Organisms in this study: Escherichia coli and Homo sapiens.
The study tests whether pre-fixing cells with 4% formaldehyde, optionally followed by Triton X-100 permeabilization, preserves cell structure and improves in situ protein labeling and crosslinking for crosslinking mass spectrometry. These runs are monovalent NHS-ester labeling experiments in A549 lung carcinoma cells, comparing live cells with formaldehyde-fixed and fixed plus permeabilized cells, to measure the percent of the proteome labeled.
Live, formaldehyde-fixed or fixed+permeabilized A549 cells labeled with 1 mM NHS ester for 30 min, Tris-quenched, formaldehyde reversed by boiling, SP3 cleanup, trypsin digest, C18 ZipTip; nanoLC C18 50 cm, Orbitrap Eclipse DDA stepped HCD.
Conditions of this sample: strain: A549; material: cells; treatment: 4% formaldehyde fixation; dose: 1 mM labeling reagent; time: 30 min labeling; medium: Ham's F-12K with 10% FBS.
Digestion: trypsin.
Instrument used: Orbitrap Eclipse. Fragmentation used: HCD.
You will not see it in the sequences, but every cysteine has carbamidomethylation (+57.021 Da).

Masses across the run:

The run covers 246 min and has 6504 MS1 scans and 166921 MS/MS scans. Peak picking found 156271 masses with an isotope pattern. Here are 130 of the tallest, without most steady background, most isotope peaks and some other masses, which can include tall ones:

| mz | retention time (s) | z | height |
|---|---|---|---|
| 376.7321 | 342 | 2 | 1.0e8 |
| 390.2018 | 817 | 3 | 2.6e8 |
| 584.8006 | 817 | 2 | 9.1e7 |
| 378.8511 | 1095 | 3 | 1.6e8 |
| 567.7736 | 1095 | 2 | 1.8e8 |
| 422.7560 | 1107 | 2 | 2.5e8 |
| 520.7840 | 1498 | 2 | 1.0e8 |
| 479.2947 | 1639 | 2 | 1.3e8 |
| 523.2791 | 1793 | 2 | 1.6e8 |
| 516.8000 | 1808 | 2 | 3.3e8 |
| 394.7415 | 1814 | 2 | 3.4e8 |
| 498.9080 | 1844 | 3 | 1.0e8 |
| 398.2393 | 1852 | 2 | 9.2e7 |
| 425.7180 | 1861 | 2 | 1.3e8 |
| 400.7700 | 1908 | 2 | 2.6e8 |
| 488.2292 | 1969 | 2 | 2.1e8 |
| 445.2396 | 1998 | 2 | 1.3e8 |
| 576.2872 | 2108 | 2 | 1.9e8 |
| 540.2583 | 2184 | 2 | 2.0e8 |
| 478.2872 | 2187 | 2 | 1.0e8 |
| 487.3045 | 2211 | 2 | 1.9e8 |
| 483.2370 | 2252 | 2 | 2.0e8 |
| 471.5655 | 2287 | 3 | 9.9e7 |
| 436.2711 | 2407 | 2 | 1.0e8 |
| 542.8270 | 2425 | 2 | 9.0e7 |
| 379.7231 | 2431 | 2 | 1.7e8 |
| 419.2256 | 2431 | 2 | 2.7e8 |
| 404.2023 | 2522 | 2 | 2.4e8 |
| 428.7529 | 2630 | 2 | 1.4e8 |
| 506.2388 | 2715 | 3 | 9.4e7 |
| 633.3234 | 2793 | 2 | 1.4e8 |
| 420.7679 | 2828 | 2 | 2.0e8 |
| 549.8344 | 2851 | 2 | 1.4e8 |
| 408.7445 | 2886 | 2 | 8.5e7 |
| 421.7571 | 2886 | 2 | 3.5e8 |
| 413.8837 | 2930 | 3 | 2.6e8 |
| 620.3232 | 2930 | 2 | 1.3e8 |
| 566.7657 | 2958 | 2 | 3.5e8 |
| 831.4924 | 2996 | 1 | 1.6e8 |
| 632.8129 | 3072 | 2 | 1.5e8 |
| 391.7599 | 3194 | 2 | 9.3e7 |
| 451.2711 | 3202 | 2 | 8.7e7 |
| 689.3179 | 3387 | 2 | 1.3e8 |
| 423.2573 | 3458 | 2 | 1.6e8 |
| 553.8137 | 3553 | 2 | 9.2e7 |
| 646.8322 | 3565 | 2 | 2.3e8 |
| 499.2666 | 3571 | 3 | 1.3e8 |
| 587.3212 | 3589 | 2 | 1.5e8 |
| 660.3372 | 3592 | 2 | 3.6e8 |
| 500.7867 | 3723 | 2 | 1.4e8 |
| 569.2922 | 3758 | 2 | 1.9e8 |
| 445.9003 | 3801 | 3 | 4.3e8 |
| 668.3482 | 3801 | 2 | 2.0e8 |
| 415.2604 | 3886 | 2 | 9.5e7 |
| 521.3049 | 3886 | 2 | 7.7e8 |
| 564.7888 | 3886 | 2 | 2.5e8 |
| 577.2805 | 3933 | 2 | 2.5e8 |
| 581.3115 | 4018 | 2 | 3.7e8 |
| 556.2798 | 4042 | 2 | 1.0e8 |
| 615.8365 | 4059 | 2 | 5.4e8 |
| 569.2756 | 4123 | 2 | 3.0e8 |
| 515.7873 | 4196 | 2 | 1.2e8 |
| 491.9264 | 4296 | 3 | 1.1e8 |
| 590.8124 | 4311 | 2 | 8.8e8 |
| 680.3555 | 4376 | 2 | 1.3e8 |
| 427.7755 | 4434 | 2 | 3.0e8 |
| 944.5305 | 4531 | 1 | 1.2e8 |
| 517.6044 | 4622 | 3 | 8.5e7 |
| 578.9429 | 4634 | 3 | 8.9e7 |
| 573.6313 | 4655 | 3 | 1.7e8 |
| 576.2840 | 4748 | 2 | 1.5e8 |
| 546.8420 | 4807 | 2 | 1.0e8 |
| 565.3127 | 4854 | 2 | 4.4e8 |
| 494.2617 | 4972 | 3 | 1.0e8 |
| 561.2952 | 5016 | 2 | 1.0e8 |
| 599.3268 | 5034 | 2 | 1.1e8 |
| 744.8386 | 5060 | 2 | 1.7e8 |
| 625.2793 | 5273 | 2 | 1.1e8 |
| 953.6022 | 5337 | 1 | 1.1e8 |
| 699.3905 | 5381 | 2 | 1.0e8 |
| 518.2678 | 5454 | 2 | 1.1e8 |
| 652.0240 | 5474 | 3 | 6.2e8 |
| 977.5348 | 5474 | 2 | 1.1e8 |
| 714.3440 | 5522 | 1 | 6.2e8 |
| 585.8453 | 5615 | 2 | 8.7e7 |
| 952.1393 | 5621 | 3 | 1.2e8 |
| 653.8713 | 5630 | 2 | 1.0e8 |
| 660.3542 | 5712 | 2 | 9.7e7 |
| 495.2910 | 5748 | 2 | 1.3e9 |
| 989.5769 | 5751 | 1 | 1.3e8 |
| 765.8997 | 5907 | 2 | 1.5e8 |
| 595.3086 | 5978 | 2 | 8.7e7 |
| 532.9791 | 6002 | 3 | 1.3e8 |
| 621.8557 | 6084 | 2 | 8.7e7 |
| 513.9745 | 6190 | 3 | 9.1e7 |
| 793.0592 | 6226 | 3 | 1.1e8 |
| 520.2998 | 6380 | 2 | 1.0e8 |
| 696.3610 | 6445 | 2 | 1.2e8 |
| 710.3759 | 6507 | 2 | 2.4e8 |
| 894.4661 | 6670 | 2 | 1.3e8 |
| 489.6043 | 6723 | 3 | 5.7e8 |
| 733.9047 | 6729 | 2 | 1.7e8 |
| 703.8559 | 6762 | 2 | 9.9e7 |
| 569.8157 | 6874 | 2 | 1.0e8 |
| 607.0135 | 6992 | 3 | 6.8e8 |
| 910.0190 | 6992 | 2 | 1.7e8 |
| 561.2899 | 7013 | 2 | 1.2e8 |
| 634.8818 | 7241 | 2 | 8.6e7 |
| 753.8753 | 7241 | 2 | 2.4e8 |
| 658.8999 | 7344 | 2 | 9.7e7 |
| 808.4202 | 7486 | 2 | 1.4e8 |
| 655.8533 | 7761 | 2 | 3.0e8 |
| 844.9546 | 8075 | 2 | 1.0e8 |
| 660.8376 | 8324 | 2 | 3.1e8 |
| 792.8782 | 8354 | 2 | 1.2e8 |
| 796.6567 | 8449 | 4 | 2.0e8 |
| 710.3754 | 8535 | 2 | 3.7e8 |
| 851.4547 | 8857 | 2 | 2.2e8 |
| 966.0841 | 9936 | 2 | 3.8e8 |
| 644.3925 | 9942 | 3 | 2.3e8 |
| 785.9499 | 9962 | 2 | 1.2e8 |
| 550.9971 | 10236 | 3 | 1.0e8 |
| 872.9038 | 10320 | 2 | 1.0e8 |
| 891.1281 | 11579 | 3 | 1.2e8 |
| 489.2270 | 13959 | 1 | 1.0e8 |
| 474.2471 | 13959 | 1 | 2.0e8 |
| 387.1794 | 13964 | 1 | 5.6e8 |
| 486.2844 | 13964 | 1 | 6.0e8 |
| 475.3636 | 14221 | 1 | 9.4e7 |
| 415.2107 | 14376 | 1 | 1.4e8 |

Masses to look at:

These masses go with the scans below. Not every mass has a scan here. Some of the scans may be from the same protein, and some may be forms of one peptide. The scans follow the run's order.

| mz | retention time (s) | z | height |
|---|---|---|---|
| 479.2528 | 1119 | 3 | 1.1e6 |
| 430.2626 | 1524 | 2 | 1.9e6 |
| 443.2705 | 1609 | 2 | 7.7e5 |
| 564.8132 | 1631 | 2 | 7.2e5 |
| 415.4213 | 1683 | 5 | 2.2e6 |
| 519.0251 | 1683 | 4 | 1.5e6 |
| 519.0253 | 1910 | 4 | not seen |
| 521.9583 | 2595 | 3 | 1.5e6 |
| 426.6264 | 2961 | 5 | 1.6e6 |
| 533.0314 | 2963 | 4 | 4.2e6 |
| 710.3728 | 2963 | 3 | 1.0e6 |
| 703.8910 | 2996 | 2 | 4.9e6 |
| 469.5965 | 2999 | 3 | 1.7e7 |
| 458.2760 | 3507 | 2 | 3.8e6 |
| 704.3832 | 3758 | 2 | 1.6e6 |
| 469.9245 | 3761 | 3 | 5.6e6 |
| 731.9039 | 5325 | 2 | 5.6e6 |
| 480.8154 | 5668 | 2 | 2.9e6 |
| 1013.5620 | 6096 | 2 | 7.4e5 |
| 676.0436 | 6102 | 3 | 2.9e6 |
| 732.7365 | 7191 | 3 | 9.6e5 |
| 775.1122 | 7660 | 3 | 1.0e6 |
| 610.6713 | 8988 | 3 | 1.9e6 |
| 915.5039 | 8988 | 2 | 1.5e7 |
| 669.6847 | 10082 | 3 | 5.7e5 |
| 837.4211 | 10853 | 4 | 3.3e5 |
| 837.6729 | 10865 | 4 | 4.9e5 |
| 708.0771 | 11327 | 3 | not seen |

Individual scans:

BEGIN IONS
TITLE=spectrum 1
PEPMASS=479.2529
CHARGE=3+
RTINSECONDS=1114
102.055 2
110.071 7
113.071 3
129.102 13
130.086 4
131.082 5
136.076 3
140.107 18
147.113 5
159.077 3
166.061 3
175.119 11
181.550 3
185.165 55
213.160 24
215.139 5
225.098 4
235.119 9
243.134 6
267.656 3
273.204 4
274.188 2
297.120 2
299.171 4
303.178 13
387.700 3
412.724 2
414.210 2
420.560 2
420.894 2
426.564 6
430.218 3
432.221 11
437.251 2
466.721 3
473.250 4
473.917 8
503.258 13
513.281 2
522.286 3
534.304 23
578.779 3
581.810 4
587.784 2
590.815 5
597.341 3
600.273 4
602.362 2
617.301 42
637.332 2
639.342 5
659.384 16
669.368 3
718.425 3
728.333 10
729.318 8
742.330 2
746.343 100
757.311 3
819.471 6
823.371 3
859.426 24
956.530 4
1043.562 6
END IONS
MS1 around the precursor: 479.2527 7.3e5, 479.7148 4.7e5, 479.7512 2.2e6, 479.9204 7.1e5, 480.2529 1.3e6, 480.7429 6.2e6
Fragment assignments: 175.119 (y1) | 274.188 (y2) | 437.251 (y3) | 534.304 (y4) | 267.656 (y4 2+) | 718.425 (y5) | 819.471 (y6) | 956.530 (y7) | 1043.562 (y8) | 522.286 (y8 2+) | 590.815 (y9 2+) | 639.342 (y10 2+) | 426.564 (y10 3+) | 159.077 (b2) | 513.281 (y8-H2O 2+) | 581.810 (y9-H2O 2+) | 131.082 (a2) | 473.250 (precursor-H2O 3+) | 110.071 (imm. H) | 136.076 (imm. Y)
Match: GTPHSHTK[Propionyl]PYVR
Posterior probability: 90%
Other possibilities: none in contention

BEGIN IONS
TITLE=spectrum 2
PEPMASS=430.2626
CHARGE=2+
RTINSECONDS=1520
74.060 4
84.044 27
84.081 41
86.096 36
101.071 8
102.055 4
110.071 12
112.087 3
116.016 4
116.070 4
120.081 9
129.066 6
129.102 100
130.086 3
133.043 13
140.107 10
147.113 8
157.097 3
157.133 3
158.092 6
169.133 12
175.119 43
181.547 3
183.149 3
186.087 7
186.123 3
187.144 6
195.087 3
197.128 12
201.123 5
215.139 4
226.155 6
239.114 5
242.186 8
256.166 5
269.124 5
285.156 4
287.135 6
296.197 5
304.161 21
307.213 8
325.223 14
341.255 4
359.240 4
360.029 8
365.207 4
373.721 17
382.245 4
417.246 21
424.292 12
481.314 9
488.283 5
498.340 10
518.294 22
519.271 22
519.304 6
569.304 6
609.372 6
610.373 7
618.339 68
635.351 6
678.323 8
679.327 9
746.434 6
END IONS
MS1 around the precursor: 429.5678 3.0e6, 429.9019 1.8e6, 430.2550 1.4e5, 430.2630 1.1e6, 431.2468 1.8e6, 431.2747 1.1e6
Fragment assignments: 175.119 (y1) | 359.240 (y3) | 519.271 (y4) | 618.339 (y5) | 746.434 (y6) | 373.721 (y6 2+) | 242.186 (b2) | 341.255 (b3) | 158.092 (y1-NH3) | 365.207 (y6-NH3 2+) | 84.081 (imm. K-NH3) | 86.096 (imm. L/I) | 112.087 (imm. R-NH3) | 133.043 (imm. C(cam))
Match: LKVCALR
Posterior probability: 95%
Other possibilities: none in contention
Probably mixed in: KPVVGQCTIER (3+), giving 226.155 (b2) | 304.161 (y2) | 325.223 (b3) | 417.246 (y3) | 424.292 (b4) | 481.314 (b5) | 518.294 (y4) | 609.372 (b6) | 678.323 (y5)

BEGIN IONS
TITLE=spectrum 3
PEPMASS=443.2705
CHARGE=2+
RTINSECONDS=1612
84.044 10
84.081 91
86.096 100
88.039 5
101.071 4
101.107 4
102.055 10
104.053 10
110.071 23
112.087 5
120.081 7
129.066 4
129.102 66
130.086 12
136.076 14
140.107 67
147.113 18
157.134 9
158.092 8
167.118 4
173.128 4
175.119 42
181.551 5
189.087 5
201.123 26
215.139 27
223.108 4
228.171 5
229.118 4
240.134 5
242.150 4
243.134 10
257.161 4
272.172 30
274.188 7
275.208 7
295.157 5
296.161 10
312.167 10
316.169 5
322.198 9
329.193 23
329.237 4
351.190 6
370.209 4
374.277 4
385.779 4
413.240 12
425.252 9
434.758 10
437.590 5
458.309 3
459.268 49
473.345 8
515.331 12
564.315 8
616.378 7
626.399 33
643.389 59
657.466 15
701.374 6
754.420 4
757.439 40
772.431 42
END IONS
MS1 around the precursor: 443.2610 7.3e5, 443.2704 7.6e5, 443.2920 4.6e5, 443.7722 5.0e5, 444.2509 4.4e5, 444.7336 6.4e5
Fragment assignments: 175.119 (y1) | 329.193 (y3) | 626.399 (y5) | 757.439 (y6) | 158.092 (y1-NH3) | 312.167 (y3-NH3) | 425.252 (y4-NH3) | 101.107 (a1) | 434.758 (precursor-NH3 2+) | 84.081 (imm. K-NH3) | 86.096 (imm. L/I) | 104.053 (imm. M) | 112.087 (imm. R-NH3)
Match: KMK[Propionyl]LPGR
Posterior probability: 90%
Other possibilities: none in contention

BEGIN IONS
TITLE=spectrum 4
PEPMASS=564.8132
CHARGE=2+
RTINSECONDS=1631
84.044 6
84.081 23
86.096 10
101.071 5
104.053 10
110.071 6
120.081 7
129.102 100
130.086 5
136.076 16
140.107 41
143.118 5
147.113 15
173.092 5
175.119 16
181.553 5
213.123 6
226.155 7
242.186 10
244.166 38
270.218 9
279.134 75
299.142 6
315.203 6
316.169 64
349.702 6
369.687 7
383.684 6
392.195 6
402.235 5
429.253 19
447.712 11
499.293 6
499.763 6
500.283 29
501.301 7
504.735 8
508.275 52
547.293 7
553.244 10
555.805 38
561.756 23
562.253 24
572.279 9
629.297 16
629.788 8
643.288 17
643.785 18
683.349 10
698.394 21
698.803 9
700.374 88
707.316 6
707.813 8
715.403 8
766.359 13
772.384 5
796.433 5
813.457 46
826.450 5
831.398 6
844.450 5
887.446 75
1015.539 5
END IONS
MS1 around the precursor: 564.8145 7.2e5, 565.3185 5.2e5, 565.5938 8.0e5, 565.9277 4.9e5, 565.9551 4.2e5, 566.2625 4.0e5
Fragment assignments: 147.113 (y1) | 700.374 (y6) | 813.457 (y7) | 499.293 (y8 2+) | 316.169 (b2) | 429.253 (b3) | 129.102 (y1-H2O) | 130.086 (y1-NH3) | 683.349 (y6-NH3) | 796.433 (y7-NH3) | 299.142 (b2-NH3) | 555.805 (precursor-H2O 2+) | 84.044 (imm. E-H2O) | 84.081 (imm. K-NH3) | 86.096 (imm. L/I) | 104.053 (imm. M)
Match: MK[Propionyl]LPGRENK
Posterior probability: 90%
Other possibilities: none in contention

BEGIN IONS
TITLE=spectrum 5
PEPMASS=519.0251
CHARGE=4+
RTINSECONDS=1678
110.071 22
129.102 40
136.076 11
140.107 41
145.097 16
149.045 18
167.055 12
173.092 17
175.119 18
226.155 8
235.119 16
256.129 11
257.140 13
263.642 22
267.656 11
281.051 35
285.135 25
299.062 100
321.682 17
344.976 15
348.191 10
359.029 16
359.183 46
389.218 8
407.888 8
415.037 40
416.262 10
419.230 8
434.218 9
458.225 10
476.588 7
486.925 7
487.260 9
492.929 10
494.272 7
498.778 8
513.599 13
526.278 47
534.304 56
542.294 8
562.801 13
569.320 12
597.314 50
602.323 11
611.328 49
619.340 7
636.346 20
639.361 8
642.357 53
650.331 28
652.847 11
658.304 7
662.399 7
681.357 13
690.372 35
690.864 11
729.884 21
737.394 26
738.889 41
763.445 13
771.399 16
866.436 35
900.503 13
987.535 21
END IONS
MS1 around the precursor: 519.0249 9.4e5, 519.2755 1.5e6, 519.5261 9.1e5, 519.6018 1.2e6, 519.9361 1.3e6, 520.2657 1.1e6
Compared with scan 1, the neutral mass is about 637.33 Da heavier. Recurring here: scan 1's y1, y4 and y4 2+.
Fragment assignments: 175.119 (y1) | 534.304 (y4) | 267.656 (y4 2+) | 662.399 (y5) | 763.445 (y6) | 900.503 (y7) | 987.535 (y8) | 494.272 (y8 2+) | 562.801 (y9 2+) | 611.328 (y10 2+) | 407.888 (y10 3+) | 738.889 (y13 2+) | 492.929 (y13 3+) | 285.135 (b2) | 526.278 (b4) | 263.642 (b4 2+) | 597.314 (b5) | 602.323 (y10-H2O 2+) | 652.847 (y11-H2O 2+) | 681.357 (y12-H2O 2+) | 729.884 (y13-H2O 2+) | 257.140 (a2) | 569.320 (a5) | 226.155 (internal KP) | 235.119 (internal PH) | 256.129 (internal PGT) | 389.218 (internal FGK[Propionyl]) | 110.071 (imm. H) | 136.076 (imm. Y)
Match: HFGK[Propionyl]APGTPHSHTKPYVR
Posterior probability: 90%
Other possibilities: none in contention

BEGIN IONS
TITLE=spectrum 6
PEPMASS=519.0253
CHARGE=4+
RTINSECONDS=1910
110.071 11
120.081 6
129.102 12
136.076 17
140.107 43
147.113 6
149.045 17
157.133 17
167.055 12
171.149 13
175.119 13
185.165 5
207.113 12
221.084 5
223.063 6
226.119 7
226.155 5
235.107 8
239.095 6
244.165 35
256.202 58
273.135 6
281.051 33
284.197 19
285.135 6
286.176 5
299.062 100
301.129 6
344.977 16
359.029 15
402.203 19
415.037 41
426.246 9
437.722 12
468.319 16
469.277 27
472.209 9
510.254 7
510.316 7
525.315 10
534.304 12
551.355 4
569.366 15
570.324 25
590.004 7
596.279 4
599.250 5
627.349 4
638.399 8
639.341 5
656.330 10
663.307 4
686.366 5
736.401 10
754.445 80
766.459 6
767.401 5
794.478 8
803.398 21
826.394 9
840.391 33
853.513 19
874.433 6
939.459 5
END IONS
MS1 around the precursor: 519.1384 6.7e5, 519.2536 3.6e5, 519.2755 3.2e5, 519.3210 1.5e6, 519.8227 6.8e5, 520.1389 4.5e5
Fragment assignments: 175.119 (y1) | 534.304 (y4) | 639.341 (y10 2+) | 285.135 (b2) | 110.071 (imm. H) | 120.081 (imm. F) | 136.076 (imm. Y)
Match: HFGKAPGTPHSHTK[Propionyl]PYVR
Posterior probability: 30%
Other possibilities: another sequence or form (70%)

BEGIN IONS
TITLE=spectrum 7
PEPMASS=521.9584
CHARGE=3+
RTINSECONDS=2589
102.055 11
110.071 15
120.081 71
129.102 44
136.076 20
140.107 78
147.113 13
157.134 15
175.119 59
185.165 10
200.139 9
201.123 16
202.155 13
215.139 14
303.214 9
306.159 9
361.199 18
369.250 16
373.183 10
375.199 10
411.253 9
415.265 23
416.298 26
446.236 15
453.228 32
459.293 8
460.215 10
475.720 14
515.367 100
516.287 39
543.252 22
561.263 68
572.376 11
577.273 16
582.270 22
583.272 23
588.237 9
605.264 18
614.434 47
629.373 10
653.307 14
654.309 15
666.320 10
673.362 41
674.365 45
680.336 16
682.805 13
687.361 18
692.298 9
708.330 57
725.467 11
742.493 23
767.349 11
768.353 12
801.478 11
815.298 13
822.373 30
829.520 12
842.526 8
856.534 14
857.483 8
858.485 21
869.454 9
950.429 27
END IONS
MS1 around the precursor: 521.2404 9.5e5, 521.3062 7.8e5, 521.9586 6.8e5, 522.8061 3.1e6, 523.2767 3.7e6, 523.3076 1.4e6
Fragment assignments: 175.119 (y1) | 303.214 (y2) | 416.298 (y3) | 515.367 (y4) | 614.434 (y5) | 742.493 (y6) | 856.534 (y7) | 373.183 (b3) | 460.215 (b4) | 561.263 (b5) | 708.330 (b6) | 822.373 (b7) | 950.429 (b8) | 475.720 (b8 2+) | 200.139 (y3-NH3 2+) | 725.467 (y6-NH3) | 543.252 (b5-H2O) | 680.336 (a6) | 516.287 (precursor-NH3 3+) | 120.081 (imm. F)
Match: RTN[Deamidated]STFNQVVLKR
Posterior probability: 90%
Other possibilities: none in contention

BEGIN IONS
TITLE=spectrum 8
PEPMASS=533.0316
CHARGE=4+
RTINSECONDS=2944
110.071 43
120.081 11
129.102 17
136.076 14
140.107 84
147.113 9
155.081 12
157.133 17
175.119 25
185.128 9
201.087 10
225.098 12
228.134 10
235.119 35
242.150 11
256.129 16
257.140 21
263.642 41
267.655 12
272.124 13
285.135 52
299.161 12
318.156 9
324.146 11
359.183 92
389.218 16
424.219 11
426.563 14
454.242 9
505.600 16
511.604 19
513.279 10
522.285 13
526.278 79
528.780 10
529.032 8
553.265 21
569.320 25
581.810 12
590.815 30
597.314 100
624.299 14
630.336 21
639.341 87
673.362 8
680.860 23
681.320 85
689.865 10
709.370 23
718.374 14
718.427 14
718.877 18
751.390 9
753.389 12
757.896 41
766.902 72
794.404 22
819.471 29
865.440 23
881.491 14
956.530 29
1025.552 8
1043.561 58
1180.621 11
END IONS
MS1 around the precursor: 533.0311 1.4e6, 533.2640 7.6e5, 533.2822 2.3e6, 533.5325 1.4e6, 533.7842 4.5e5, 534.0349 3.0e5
Compared with scan 5, this peptide measures about 56.03 Da heavier. Shared peaks include scan 5's b2, b4, b4 2+, b5, y1 and y4 2+. Shifted by that mass, divided by the ion's charge: scan 5's y5 to 718.427, y6 to 819.471, y7 to 956.530, y8 to 1043.561, y8 2+ to 522.285.
Fragment assignments: 175.119 (y1) | 267.655 (y4 2+) | 718.427 (y5) | 819.471 (y6) | 956.530 (y7) | 1043.561 (y8) | 522.285 (y8 2+) | 1180.621 (y9) | 590.815 (y9 2+) | 639.341 (y10 2+) | 426.563 (y10 3+) | 689.865 (y11 2+) | 718.374 (y12 2+) | 766.902 (y13 2+) | 511.604 (y13 3+) | 285.135 (b2) | 526.278 (b4) | 263.642 (b4 2+) | 597.314 (b5) | 299.161 (b5 2+) | 751.390 (b7) | 1025.552 (y8-H2O) | 513.279 (y8-H2O 2+) | 581.810 (y9-H2O 2+) | 630.336 (y10-H2O 2+) | 680.860 (y11-H2O 2+) | 709.370 (y12-H2O 2+) | 757.896 (y13-H2O 2+) | 324.146 (b3-H2O) | 257.140 (a2) | 569.320 (a5) | 528.780 (precursor-NH3 4+) | 155.081 (internal PG) | 225.098 (internal HS) | 235.119 (internal PH) | 242.150 (internal GK[Propionyl]) | 256.129 (internal PGT) | 389.218 (internal FGK[Propionyl]) | 110.071 (imm. H) | 120.081 (imm. F) | 136.076 (imm. Y) | 529.032 (precursor-NH3 4+ isotope) | 718.877 (y12 2+ isotope)
Match: HFGK[Propionyl]APGTPHSHTK[Propionyl]PYVR
Posterior probability: 90%
Other possibilities: none in contention

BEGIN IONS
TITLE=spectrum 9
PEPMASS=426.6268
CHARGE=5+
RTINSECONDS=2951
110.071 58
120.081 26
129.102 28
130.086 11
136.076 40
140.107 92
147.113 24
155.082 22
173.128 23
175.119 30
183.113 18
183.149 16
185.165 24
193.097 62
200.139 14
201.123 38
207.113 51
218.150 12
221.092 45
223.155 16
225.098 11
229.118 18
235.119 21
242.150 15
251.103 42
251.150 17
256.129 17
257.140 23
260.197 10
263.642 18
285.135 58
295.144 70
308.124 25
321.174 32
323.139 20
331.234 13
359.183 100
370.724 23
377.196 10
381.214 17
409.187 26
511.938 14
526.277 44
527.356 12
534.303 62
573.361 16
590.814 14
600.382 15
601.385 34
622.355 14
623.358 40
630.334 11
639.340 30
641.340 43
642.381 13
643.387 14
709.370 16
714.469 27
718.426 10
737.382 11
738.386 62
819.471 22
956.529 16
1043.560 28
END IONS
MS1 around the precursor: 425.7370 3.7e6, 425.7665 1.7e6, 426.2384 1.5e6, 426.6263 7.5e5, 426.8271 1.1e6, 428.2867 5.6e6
The same neutral mass as scan 8, in a different charge state and at about the same time. The peaks in common include scan 8's b4 2+, y1, y5, y6, y7, y8, y9 2+ and y10 2+.
Fragment assignments: 175.119 (y1) | 534.303 (y4) | 718.426 (y5) | 819.471 (y6) | 956.529 (y7) | 1043.560 (y8) | 590.814 (y9 2+) | 639.340 (y10 2+) | 285.135 (b2) | 526.277 (b4) | 263.642 (b4 2+) | 630.334 (y10-H2O 2+) | 709.370 (y12-H2O 2+) | 257.140 (a2) | 256.129 (internal PGT) | 110.071 (imm. H) | 120.081 (imm. F) | 136.076 (imm. Y)
Match: HFGK[Propionyl]APGTPHSHTK[Propionyl]PYVR
Posterior probability: 90%
Other possibilities: none in contention

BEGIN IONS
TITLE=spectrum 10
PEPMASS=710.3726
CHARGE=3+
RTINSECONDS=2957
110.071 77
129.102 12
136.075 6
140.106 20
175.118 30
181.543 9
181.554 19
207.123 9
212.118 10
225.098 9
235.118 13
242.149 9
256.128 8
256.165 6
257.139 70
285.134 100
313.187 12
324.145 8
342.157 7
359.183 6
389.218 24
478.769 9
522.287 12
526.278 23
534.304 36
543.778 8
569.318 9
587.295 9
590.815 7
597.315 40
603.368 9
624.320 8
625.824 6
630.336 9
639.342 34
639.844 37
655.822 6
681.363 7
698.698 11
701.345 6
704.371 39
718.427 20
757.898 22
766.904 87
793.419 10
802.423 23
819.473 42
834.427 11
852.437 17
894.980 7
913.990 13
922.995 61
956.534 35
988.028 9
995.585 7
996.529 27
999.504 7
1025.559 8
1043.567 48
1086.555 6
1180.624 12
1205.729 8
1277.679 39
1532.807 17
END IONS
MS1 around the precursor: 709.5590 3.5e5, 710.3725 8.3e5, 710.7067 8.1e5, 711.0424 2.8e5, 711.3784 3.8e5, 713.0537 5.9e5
The same neutral mass as scan 8, in a different charge state and at about the same time. Recurring here: that scan's y6, y7, y8, y8 2+, y9, y9 2+, y10 2+ and y13 2+.
Fragment assignments: 175.118 (y1) | 534.304 (y4) | 718.427 (y5) | 819.473 (y6) | 956.534 (y7) | 478.769 (y7 2+) | 1043.567 (y8) | 522.287 (y8 2+) | 1180.624 (y9) | 590.815 (y9 2+) | 1277.679 (y10) | 639.342 (y10 2+) | 1532.807 (y13) | 766.904 (y13 2+) | 802.423 (y14 2+) | 922.995 (y16 2+) | 996.529 (y17 2+) | 285.134 (b2) | 342.157 (b3) | 526.278 (b4) | 597.315 (b5) | 852.437 (b8) | 1086.555 (b10) | 543.778 (b10 2+) | 587.295 (b11 2+) | 655.822 (b12 2+) | 1025.559 (y8-H2O) | 630.336 (y10-H2O 2+) | 757.898 (y13-H2O 2+) | 793.419 (y14-H2O 2+) | 913.990 (y16-H2O 2+) | 324.145 (b3-H2O) | 834.427 (b8-H2O) | 257.139 (a2) | 569.318 (a5) | 704.371 (precursor-H2O 3+) | 207.123 (internal PH-CO) | 225.098 (internal HS) | 235.118 (internal PH) | 242.149 (internal GK[Propionyl]) | 256.128 (internal PGT) | 256.165 (internal K[Propionyl]A) | 313.187 (internal GK[Propionyl]A) | 389.218 (internal FGK[Propionyl]) | 110.071 (imm. H) | 136.075 (imm. Y) | 639.844 (y10 2+ isotope)
Match: HFGK[Propionyl]APGTPHSHTK[Propionyl]PYVR
Posterior probability: 90%
Other possibilities: none in contention

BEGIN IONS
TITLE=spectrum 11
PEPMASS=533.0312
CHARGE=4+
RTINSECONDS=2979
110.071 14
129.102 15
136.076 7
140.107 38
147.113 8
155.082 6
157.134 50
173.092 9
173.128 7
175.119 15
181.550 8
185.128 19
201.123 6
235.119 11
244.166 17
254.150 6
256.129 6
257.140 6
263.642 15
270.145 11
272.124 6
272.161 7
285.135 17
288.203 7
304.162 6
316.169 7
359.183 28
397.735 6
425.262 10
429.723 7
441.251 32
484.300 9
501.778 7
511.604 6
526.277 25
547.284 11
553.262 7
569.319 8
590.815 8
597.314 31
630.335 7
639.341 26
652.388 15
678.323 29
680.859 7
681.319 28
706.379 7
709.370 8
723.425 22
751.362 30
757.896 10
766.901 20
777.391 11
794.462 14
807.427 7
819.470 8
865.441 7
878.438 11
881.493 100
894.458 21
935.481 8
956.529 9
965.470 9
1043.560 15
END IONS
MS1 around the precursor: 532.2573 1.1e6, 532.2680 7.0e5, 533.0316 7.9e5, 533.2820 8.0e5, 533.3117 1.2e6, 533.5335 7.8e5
Same neutral mass as scan 10, in a different charge state and at about the same time. The peaks in common include scan 10's b5, y1, y6, y7, y8, y9 2+, y10 2+ and y13 2+.
Fragment assignments: 175.119 (y1) | 819.470 (y6) | 956.529 (y7) | 1043.560 (y8) | 590.815 (y9 2+) | 639.341 (y10 2+) | 766.901 (y13 2+) | 511.604 (y13 3+) | 285.135 (b2) | 526.277 (b4) | 263.642 (b4 2+) | 597.314 (b5) | 630.335 (y10-H2O 2+) | 680.859 (y11-H2O 2+) | 709.370 (y12-H2O 2+) | 757.896 (y13-H2O 2+) | 257.140 (a2) | 569.319 (a5) | 256.129 (internal PGT) | 110.071 (imm. H) | 136.076 (imm. Y)
Match: HFGK[Propionyl]APGTPHSHTK[Propionyl]PYVR
Posterior probability: 90%
Other possibilities: none in contention

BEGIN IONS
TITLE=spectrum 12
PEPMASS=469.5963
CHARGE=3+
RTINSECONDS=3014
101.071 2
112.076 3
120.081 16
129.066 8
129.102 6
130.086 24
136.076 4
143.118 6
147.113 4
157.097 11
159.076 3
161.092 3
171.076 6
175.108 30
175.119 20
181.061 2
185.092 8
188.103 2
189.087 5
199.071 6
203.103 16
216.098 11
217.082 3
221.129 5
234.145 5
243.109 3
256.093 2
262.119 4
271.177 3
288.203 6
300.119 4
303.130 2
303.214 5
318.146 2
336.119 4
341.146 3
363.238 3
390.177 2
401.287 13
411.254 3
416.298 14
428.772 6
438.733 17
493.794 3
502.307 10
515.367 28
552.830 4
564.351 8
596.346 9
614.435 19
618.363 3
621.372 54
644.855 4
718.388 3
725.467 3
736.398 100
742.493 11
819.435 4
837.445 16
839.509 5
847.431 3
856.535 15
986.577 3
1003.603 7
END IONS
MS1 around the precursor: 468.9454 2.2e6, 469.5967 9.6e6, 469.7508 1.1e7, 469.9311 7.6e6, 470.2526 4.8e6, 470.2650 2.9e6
Compared with scan 7, this peptide measures about 157.09 Da lighter. The peaks in common include scan 7's y1, y2, y3, y4, y5, y6 and y7. Moved by the same mass: scan 7's b3 to 216.098 (b2 here), b4 to 303.130 (b3 here).
Fragment assignments: 175.119 (y1) | 303.214 (y2) | 416.298 (y3) | 515.367 (y4) | 614.435 (y5) | 742.493 (y6) | 856.535 (y7) | 428.772 (y7 2+) | 1003.603 (y8) | 502.307 (y8 2+) | 552.830 (y9 2+) | 596.346 (y10 2+) | 216.098 (b2) | 303.130 (b3) | 725.467 (y6-NH3) | 363.238 (y6-NH3 2+) | 839.509 (y7-NH3) | 986.577 (y8-NH3) | 493.794 (y8-NH3 2+) | 644.855 (y11-NH3 2+) | 199.071 (b2-NH3) | 188.103 (a2) | 390.177 (internal FNQ) | 101.071 (imm. Q) | 120.081 (imm. F)
Match: TNSTFNQVVLKR
Posterior probability: 99%
Other possibilities: none in contention
Probably mixed in: TTDGYLLR (2+), giving 203.103 (b2) | 288.203 (y2) | 401.287 (y3) | 564.351 (y4) | 621.372 (y5) | 736.398 (y6) | 837.445 (y7)

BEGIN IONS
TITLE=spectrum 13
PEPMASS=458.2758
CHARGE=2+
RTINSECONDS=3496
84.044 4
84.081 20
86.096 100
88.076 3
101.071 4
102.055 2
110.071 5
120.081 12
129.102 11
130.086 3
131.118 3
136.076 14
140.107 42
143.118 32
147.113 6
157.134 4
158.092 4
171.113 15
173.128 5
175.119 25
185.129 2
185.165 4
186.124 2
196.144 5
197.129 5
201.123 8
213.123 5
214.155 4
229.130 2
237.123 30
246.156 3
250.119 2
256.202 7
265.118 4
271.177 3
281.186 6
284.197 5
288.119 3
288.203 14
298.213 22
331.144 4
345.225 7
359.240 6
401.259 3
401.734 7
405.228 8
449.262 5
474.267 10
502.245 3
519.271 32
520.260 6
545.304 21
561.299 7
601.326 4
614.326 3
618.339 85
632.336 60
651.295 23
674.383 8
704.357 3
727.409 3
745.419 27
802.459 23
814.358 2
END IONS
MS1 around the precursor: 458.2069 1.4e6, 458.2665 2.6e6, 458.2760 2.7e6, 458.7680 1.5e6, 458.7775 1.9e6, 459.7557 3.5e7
Against scan 2, this peptide measures about 56.03 Da heavier. Shared peaks include that scan's y1, y3, y4 and y5. Shifted by that mass, divided by the ion's charge: scan 2's b2 to 298.213, y6 to 802.459, y6 2+ to 401.734.
Fragment assignments: 175.119 (y1) | 288.203 (y2) | 359.240 (y3) | 519.271 (y4) | 618.339 (y5) | 802.459 (y6) | 401.734 (y6 2+) | 298.213 (b2) | 158.092 (y1-NH3) | 271.177 (y2-NH3) | 502.245 (y4-NH3) | 281.186 (b2-NH3) | 157.134 (internal AL-CO) | 185.129 (internal AL) | 256.202 (internal K[Propionyl]V-CO) | 284.197 (internal K[Propionyl]V) | 331.144 (internal VCA) | 86.096 (imm. L/I)
Match: LK[Propionyl]VCALR
Posterior probability: 90%
Other possibilities: none in contention

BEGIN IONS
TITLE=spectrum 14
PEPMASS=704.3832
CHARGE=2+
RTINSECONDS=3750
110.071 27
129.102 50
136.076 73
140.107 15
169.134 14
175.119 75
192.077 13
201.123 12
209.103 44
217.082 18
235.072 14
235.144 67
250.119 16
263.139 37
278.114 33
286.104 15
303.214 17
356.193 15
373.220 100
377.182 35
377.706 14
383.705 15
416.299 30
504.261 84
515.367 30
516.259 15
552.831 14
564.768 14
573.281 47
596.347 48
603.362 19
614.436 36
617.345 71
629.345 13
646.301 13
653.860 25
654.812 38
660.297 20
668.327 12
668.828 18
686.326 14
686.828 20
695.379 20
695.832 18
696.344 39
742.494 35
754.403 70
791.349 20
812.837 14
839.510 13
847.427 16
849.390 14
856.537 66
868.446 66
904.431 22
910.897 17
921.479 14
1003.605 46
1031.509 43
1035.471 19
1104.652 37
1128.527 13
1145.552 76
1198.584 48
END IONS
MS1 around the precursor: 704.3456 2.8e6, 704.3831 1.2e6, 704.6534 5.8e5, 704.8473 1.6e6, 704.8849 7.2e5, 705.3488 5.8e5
Against scan 12, this peptide measures about 0.98 Da heavier. Shared peaks include that scan's y3, y4, y5, y6, y7, y8, y9 2+ and y10 2+. Moved by the same mass: scan 12's b2 to 217.082.
Fragment assignments: 175.119 (y1) | 303.214 (y2) | 416.299 (y3) | 515.367 (y4) | 614.436 (y5) | 742.494 (y6) | 856.537 (y7) | 1003.605 (y8) | 1104.652 (y9) | 552.831 (y9 2+) | 596.347 (y10 2+) | 653.860 (y11 2+) | 217.082 (b2) | 839.510 (y7-NH3) | 286.104 (b3-H2O) | 695.379 (precursor-H2O 2+)
Match: TN[Deamidated]STFNQVVLKR
Posterior probability: 99%
Other possibilities: none in contention

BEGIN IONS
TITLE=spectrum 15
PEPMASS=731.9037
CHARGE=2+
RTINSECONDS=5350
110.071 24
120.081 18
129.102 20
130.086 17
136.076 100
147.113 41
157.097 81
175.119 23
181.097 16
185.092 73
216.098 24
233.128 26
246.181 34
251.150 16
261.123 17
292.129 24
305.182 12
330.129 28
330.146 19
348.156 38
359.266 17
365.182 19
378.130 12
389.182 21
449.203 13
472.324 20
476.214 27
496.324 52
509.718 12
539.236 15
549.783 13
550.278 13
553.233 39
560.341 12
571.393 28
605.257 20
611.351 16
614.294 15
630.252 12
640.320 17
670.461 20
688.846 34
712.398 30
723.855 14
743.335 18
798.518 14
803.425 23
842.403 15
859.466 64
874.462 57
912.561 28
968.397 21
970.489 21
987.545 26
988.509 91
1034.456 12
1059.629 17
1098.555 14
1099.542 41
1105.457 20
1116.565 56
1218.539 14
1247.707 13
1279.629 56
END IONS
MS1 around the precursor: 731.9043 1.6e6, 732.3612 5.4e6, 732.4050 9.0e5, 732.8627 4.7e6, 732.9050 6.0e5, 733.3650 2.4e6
Fragment assignments: 175.119 (y1) | 472.324 (y3) | 571.393 (y4) | 670.461 (y5) | 798.518 (y6) | 912.561 (y7) | 1059.629 (y8) | 1247.707 (y10) | 216.098 (b2) | 120.081 (imm. F)
Match: TNSTFNQVVLK[Propionyl]R
Posterior probability: 40%
Other possibilities: another sequence or form (60%)

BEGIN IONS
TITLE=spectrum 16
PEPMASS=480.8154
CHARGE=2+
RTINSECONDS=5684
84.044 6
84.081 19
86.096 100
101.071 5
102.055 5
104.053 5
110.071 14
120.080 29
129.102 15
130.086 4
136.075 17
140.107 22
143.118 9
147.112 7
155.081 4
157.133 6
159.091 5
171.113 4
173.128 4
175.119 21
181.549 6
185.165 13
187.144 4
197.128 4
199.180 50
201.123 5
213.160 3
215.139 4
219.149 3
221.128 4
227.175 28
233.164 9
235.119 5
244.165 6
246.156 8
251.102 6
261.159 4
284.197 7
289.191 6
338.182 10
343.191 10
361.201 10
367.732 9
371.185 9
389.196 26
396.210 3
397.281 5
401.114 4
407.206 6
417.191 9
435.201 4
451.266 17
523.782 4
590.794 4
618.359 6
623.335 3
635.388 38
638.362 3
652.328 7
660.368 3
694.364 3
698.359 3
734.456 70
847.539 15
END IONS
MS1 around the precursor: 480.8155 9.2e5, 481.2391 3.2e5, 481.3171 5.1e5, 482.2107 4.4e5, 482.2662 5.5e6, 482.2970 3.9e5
Fragment assignments: 175.119 (y1) | 338.182 (y2) | 451.266 (y3) | 635.388 (y4) | 734.456 (y5) | 367.732 (y5 2+) | 847.539 (y6) | 227.175 (b2) | 618.359 (y4-NH3) | 199.180 (a2) | 185.165 (internal LV-CO) | 213.160 (internal LV) | 284.197 (internal VK[Propionyl]) | 397.281 (internal LVK[Propionyl]) | 86.096 (imm. L/I) | 136.075 (imm. Y)
Match: LLVK[Propionyl]LYR
Posterior probability: 90%
Other possibilities: none in contention

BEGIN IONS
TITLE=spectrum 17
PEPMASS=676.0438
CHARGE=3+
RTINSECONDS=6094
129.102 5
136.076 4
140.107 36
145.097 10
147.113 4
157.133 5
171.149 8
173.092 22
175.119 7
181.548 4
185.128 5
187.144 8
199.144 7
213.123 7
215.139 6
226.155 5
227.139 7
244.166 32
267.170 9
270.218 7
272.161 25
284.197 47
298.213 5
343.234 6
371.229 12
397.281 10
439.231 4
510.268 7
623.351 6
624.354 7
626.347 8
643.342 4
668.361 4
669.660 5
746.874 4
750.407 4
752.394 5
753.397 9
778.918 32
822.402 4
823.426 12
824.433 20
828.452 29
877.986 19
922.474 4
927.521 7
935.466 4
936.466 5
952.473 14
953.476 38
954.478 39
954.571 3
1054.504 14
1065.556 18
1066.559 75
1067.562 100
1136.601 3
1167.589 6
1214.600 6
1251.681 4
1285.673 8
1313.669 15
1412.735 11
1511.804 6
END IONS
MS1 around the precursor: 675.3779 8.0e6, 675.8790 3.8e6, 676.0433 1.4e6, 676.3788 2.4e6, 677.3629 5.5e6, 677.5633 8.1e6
Fragment assignments: 147.113 (y1) | 244.166 (y2) | 343.234 (y3) | 954.571 (y8) | 1285.673 (y11) | 643.342 (y11 2+) | 750.407 (y13 2+) | 778.918 (y14 2+) | 828.452 (y15 2+) | 877.986 (y16 2+) | 927.521 (y17 2+) | 173.092 (b2) | 272.161 (b3) | 371.229 (b4) | 129.102 (y1-H2O) | 226.155 (y2-H2O) | 227.139 (y2-NH3) | 145.097 (a2) | 298.213 (internal VVV)
Match: TAVVVGTITDDVRVQEVPK
Posterior probability: 99%
Other possibilities: none in contention

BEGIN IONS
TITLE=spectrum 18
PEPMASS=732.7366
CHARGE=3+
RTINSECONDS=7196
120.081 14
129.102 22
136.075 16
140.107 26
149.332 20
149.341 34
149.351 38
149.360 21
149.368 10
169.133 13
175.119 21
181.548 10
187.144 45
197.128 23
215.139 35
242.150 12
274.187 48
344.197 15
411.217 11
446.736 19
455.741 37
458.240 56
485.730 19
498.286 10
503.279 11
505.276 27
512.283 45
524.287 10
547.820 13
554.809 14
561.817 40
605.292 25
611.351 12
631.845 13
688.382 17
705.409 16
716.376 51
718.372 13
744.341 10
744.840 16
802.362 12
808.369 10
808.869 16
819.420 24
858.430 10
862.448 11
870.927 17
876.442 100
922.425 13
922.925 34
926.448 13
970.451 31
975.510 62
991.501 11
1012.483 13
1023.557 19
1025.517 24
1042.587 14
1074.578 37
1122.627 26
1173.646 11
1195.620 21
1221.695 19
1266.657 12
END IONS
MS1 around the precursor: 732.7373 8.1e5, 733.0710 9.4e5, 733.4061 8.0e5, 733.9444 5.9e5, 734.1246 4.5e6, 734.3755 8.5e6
Fragment assignments: nothing assigned
Match: not identified

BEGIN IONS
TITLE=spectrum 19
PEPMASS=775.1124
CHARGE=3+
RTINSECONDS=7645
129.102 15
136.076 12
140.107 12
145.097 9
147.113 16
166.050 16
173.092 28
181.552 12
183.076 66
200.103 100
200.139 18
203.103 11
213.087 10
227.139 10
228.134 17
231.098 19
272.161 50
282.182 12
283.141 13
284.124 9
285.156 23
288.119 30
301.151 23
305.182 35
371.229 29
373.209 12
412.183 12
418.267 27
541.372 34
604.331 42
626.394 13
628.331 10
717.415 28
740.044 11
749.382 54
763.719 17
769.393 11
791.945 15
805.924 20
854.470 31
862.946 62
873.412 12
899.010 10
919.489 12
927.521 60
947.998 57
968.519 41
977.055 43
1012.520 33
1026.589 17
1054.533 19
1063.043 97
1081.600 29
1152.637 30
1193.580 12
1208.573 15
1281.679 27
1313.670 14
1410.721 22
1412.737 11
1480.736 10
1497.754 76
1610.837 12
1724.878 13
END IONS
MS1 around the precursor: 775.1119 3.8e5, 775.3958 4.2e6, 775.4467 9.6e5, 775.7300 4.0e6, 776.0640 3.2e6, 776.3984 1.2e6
Fragment assignments: 147.113 (y1) | 541.372 (y4) | 626.394 (y10 2+) | 791.945 (y13 2+) | 899.010 (y15 2+) | 927.521 (y16 2+) | 977.055 (y17 2+) | 1026.589 (y18 2+) | 173.092 (b2) | 272.161 (b3) | 371.229 (b4) | 129.102 (y1-H2O) | 1054.533 (b11-H2O) | 145.097 (a2) | 373.209 (internal GTIT)
Match: TAVVVGTITDDVRVQEVPK[Propionyl]LK
Posterior probability: 35%
Other possibilities: another sequence or form (65%)

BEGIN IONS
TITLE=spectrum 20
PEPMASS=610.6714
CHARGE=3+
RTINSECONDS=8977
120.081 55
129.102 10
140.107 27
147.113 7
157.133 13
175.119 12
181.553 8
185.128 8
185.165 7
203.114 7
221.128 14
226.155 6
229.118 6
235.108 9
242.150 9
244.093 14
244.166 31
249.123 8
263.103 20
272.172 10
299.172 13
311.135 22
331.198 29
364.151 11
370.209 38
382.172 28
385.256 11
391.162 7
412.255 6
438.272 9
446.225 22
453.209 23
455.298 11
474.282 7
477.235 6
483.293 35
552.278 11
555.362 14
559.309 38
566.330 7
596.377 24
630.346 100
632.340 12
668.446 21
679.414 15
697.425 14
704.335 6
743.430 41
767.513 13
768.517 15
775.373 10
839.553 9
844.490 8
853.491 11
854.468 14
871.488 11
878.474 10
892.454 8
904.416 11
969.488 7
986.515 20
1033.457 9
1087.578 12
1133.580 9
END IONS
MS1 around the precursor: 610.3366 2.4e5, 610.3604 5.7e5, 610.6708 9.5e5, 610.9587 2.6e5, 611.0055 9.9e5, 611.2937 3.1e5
Fragment assignments: 147.113 (y1) | 244.166 (y2) | 331.198 (y3) | 446.225 (y4) | 559.309 (y5) | 630.346 (y6) | 743.430 (y7) | 871.488 (y8) | 986.515 (y9) | 1133.580 (y10) | 370.209 (b4) | 483.293 (b5) | 242.150 (b5 2+) | 596.377 (b6) | 697.425 (b7) | 844.490 (b8) | 1087.578 (b10) | 129.102 (y1-H2O) | 226.155 (y2-H2O) | 854.468 (y8-NH3) | 969.488 (y9-NH3) | 679.414 (b7-H2O) | 455.298 (a5) | 157.133 (internal LA-CO) | 185.128 (internal LA) | 221.128 (internal TF-CO) | 229.118 (internal LD) | 235.108 (internal FD-CO) | 244.093 (internal DQ) | 249.123 (internal TF) | 263.103 (internal FD) | 299.172 (internal GGK[Propionyl]) | 364.151 (internal TFD) | 391.162 (internal FDQ) | 412.255 (internal GGK[Propionyl]I) | 477.235 (internal LTFD) | 120.081 (imm. F)
Match: AGGK[Propionyl]ILTFDQLALDSPK
Posterior probability: 85%
Other possibilities: another sequence or form (15%)

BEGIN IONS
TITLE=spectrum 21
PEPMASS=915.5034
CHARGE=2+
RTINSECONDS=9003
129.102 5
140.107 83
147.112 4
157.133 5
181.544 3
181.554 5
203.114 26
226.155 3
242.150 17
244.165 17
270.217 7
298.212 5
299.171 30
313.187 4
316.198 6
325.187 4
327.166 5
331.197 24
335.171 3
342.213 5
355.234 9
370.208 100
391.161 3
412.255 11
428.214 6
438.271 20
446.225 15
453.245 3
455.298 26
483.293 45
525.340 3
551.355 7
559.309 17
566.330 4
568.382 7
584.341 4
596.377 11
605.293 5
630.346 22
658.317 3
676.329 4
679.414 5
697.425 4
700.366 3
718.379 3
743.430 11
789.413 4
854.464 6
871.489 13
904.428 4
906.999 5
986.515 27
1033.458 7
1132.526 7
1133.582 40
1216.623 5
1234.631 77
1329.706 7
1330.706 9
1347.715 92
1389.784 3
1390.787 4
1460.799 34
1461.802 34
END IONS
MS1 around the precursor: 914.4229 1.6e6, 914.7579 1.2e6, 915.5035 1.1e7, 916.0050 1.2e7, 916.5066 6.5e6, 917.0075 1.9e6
Same neutral mass as scan 20, in a different charge state and at about the same time. The peaks in common include scan 20's y3, y4, y5, y6, y7, y8, y9 and y10.
Fragment assignments: 147.112 (y1) | 244.165 (y2) | 331.197 (y3) | 446.225 (y4) | 559.309 (y5) | 630.346 (y6) | 743.430 (y7) | 871.489 (y8) | 986.515 (y9) | 1133.582 (y10) | 1234.631 (y11) | 1347.715 (y12) | 1460.799 (y13) | 370.208 (b4) | 483.293 (b5) | 596.377 (b6) | 697.425 (b7) | 129.102 (y1-H2O) | 226.155 (y2-H2O) | 313.187 (y3-H2O) | 428.214 (y4-H2O) | 854.464 (y8-NH3) | 1216.623 (y11-H2O) | 1329.706 (y12-H2O) | 679.414 (b7-H2O) | 342.213 (a4) | 455.298 (a5) | 568.382 (a6) | 906.999 (precursor-NH3 2+) | 242.150 (internal GK[Propionyl]) | 270.217 (internal K[Propionyl]I-CO) | 298.212 (internal K[Propionyl]I) | 299.171 (internal GGK[Propionyl]) | 355.234 (internal GK[Propionyl]I) | 391.161 (internal FDQ) | 412.255 (internal GGK[Propionyl]I) | 1330.706 (y12-H2O isotope) | 1461.802 (y13 isotope)
Match: AGGK[Propionyl]ILTFDQLALDSPK
Posterior probability: 90%
Other possibilities: none in contention

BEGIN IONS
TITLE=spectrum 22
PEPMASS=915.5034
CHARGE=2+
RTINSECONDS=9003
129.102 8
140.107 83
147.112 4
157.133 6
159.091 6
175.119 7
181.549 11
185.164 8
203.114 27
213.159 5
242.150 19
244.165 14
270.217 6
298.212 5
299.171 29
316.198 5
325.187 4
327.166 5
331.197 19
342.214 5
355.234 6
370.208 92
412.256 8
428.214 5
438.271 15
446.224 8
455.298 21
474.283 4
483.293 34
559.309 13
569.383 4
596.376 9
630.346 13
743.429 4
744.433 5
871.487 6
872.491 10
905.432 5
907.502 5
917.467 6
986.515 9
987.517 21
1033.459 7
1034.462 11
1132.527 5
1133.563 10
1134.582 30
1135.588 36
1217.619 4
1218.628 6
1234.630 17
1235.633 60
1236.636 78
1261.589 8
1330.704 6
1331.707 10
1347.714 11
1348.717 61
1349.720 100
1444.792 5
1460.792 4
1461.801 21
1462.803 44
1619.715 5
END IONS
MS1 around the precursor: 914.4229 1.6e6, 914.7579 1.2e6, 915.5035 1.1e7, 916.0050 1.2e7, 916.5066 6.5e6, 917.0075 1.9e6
Same precursor as scan 21 and at about the same time. Recurring here: that scan's y5, y6, y7, y8, y9, y11, y12 and y13.
Fragment assignments: 147.112 (y1) | 244.165 (y2) | 331.197 (y3) | 446.224 (y4) | 559.309 (y5) | 630.346 (y6) | 743.429 (y7) | 871.487 (y8) | 986.515 (y9) | 1234.630 (y11) | 1347.714 (y12) | 1460.792 (y13) | 370.208 (b4) | 483.293 (b5) | 596.376 (b6) | 129.102 (y1-H2O) | 428.214 (y4-H2O) | 342.214 (a4) | 455.298 (a5) | 298.212 (internal LAL) | 299.171 (internal GGK[Propionyl]) | 355.234 (internal GK[Propionyl]I) | 412.256 (internal GGK[Propionyl]I)
Match: AGGK[Propionyl]ILTFDQLALDSPK
Posterior probability: 90%
Other possibilities: none in contention

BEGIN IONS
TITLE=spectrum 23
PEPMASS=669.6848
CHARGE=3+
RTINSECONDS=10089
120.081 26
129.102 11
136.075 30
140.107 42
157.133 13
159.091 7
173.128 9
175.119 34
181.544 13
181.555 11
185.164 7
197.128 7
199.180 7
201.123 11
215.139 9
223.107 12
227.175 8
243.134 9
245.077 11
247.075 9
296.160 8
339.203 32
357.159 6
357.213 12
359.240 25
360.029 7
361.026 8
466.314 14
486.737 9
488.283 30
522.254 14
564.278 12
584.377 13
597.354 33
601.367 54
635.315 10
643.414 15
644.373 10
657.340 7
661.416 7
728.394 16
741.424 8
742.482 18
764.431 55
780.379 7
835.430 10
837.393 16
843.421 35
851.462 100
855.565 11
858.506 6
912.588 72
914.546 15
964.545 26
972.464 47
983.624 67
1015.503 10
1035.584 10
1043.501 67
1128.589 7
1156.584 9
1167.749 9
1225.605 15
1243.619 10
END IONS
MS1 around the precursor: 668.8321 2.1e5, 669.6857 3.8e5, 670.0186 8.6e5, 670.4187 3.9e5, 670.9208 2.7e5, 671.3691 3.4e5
Fragment assignments: 175.119 (y1) | 359.240 (y2) | 488.283 (y3) | 601.367 (y4) | 764.431 (y5) | 851.462 (y6) | 964.545 (y7) | 1035.584 (y8) | 466.314 (b4) | 597.354 (b5) | 728.394 (b6) | 843.421 (b7) | 972.464 (b8) | 486.737 (b8 2+) | 1043.501 (b9) | 522.254 (b9 2+) | 1156.584 (b10) | 1243.619 (b11) | 1225.605 (b11-H2O) | 1015.503 (a9) | 1128.589 (a10) | 173.128 (internal LS-CO) | 197.128 (internal PV) | 201.123 (internal LS) | 215.139 (internal LE-CO) | 243.134 (internal LE) | 245.077 (internal DE) | 247.075 (internal MD) | 136.075 (imm. Y)
Match: RLPVMMDEALSYLEK[Propionyl]R
Posterior probability: 90%
Other possibilities: none in contention

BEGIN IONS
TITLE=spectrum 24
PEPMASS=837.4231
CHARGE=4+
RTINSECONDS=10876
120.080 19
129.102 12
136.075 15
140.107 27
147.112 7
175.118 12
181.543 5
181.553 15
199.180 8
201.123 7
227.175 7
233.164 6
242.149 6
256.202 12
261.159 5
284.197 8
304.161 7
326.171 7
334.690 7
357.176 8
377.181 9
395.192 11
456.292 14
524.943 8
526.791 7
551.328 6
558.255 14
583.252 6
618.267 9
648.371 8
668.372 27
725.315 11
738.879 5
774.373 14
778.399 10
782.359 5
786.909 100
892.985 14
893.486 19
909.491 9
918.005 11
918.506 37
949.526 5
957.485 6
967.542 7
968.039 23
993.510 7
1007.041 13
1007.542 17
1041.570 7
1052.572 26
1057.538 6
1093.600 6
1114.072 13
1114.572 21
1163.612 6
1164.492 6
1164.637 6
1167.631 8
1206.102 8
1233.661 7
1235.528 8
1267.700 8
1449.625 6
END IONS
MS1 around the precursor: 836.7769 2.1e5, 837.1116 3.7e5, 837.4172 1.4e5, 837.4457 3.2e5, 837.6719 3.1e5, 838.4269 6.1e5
Fragment assignments: 175.118 (y1) | 304.161 (y2) | 786.909 (y15 2+) | 524.943 (y15 3+) | 892.985 (y17 2+) | 949.526 (y18 2+) | 1007.041 (y19 2+) | 1164.492 (b11) | 1235.528 (b12) | 618.267 (b12 2+) | 1449.625 (b14) | 725.315 (b14 2+) | 778.399 (y15-NH3 2+) | 242.149 (internal VAA) | 357.176 (internal AAVD) | 120.080 (imm. F) | 893.486 (y17 2+ isotope) | 1007.542 (y19 2+ isotope)
Match: DNEDGPQHTVAAVDLLVPGVGELFGGGLREER
Posterior probability: 90%
Other possibilities: none in contention

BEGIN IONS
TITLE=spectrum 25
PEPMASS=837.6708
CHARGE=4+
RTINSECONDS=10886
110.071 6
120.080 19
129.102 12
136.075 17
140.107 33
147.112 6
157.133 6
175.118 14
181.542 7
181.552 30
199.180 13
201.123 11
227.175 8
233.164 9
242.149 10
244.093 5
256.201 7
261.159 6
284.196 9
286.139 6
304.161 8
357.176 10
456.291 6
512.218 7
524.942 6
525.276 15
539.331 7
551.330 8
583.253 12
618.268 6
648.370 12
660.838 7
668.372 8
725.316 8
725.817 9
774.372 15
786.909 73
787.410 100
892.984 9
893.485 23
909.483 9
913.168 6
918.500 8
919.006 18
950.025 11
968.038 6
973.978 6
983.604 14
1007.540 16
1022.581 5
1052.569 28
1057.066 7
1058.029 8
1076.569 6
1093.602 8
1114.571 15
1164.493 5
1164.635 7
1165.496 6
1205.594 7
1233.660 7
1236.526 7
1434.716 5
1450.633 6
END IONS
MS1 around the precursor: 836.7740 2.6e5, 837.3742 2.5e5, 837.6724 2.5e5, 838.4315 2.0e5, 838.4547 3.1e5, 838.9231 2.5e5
Fragment assignments: nothing assigned
Match: no peptide assigned

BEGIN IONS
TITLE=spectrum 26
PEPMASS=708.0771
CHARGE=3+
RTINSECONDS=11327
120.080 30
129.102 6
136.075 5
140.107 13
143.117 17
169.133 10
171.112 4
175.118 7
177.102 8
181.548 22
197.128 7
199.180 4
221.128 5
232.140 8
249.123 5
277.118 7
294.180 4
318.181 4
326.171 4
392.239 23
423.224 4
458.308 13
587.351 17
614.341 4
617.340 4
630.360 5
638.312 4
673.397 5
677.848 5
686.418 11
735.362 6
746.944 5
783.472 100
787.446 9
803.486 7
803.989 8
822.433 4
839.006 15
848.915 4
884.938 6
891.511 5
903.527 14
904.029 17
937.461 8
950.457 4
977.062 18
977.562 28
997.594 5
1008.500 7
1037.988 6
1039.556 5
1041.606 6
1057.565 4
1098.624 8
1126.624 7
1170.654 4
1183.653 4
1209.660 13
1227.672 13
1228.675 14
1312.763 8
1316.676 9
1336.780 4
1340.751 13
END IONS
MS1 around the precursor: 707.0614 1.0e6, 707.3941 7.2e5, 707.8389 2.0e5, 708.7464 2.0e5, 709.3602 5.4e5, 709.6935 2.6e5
Fragment assignments: nothing assigned
Match: unassigned

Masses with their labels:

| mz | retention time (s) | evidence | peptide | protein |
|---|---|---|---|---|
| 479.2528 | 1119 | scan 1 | GTPHSHTK[Propionyl]PYVR | RPL18 |
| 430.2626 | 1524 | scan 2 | LKVCALR | RPL18 |
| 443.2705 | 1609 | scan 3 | KMK[Propionyl]LPGR | RPL18 |
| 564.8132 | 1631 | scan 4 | MK[Propionyl]LPGRENK | RPL18 |
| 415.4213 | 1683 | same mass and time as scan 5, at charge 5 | HFGK[Propionyl]APGTPHSHTKPYVR | RPL18 |
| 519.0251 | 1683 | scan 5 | HFGK[Propionyl]APGTPHSHTKPYVR | RPL18 |
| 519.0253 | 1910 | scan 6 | HFGKAPGTPHSHTK[Propionyl]PYVR (only a guess) | RPL18, if the peptide is right |
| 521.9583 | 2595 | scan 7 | RTN[Deamidated]STFNQVVLKR | RPL18 |
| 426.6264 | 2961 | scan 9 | HFGK[Propionyl]APGTPHSHTK[Propionyl]PYVR | RPL18 |
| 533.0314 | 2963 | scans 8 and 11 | HFGK[Propionyl]APGTPHSHTK[Propionyl]PYVR | RPL18 |
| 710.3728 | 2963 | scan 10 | HFGK[Propionyl]APGTPHSHTK[Propionyl]PYVR | RPL18 |
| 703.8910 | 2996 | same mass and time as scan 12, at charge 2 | TNSTFNQVVLKR | RPL18 |
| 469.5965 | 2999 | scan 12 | TNSTFNQVVLKR | RPL18 |
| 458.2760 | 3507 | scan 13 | LK[Propionyl]VCALR | RPL18 |
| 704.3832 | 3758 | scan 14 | TN[Deamidated]STFNQVVLKR | RPL18 |
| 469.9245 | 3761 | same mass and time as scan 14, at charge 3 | TN[Deamidated]STFNQVVLKR | RPL18 |
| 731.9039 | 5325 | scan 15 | TNSTFNQVVLK[Propionyl]R (only a guess) | RPL18, if the peptide is right |
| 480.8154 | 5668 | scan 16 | LLVK[Propionyl]LYR | RPL18 (or a close relative) |
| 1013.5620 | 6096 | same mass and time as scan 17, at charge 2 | TAVVVGTITDDVRVQEVPK | RPL18 |
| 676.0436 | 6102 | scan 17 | TAVVVGTITDDVRVQEVPK | RPL18 |
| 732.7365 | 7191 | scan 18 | unknown | - |
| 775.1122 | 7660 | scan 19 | TAVVVGTITDDVRVQEVPK[Propionyl]LK (only a guess) | RPL18, if the peptide is right |
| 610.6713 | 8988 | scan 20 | AGGK[Propionyl]ILTFDQLALDSPK | RPL18 |
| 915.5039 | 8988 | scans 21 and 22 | AGGK[Propionyl]ILTFDQLALDSPK | RPL18 |
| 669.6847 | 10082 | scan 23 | RLPVMMDEALSYLEK[Propionyl]R | ALG5 |
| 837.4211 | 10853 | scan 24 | DNEDGPQHTVAAVDLLVPGVGELFGGGLREER | NARS2 |
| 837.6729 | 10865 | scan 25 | unknown | - |
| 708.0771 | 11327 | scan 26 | unknown | - |

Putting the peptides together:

- Scans 1, 2, 3, 4, 5, 7, 8, 9, 10, 11, 12, 13, 14, 16, 17, 20, 21 and 22: 10 peptides of Large ribosomal subunit protein eL18 (RPL18, Q07020). These scans cover residues 27-33, 38-50, 69-104, 116-132 and 151-168 of its 188 residues. 1 of the peptides could also come from a close relative. Scans 6, 15 and 19 may belong here too.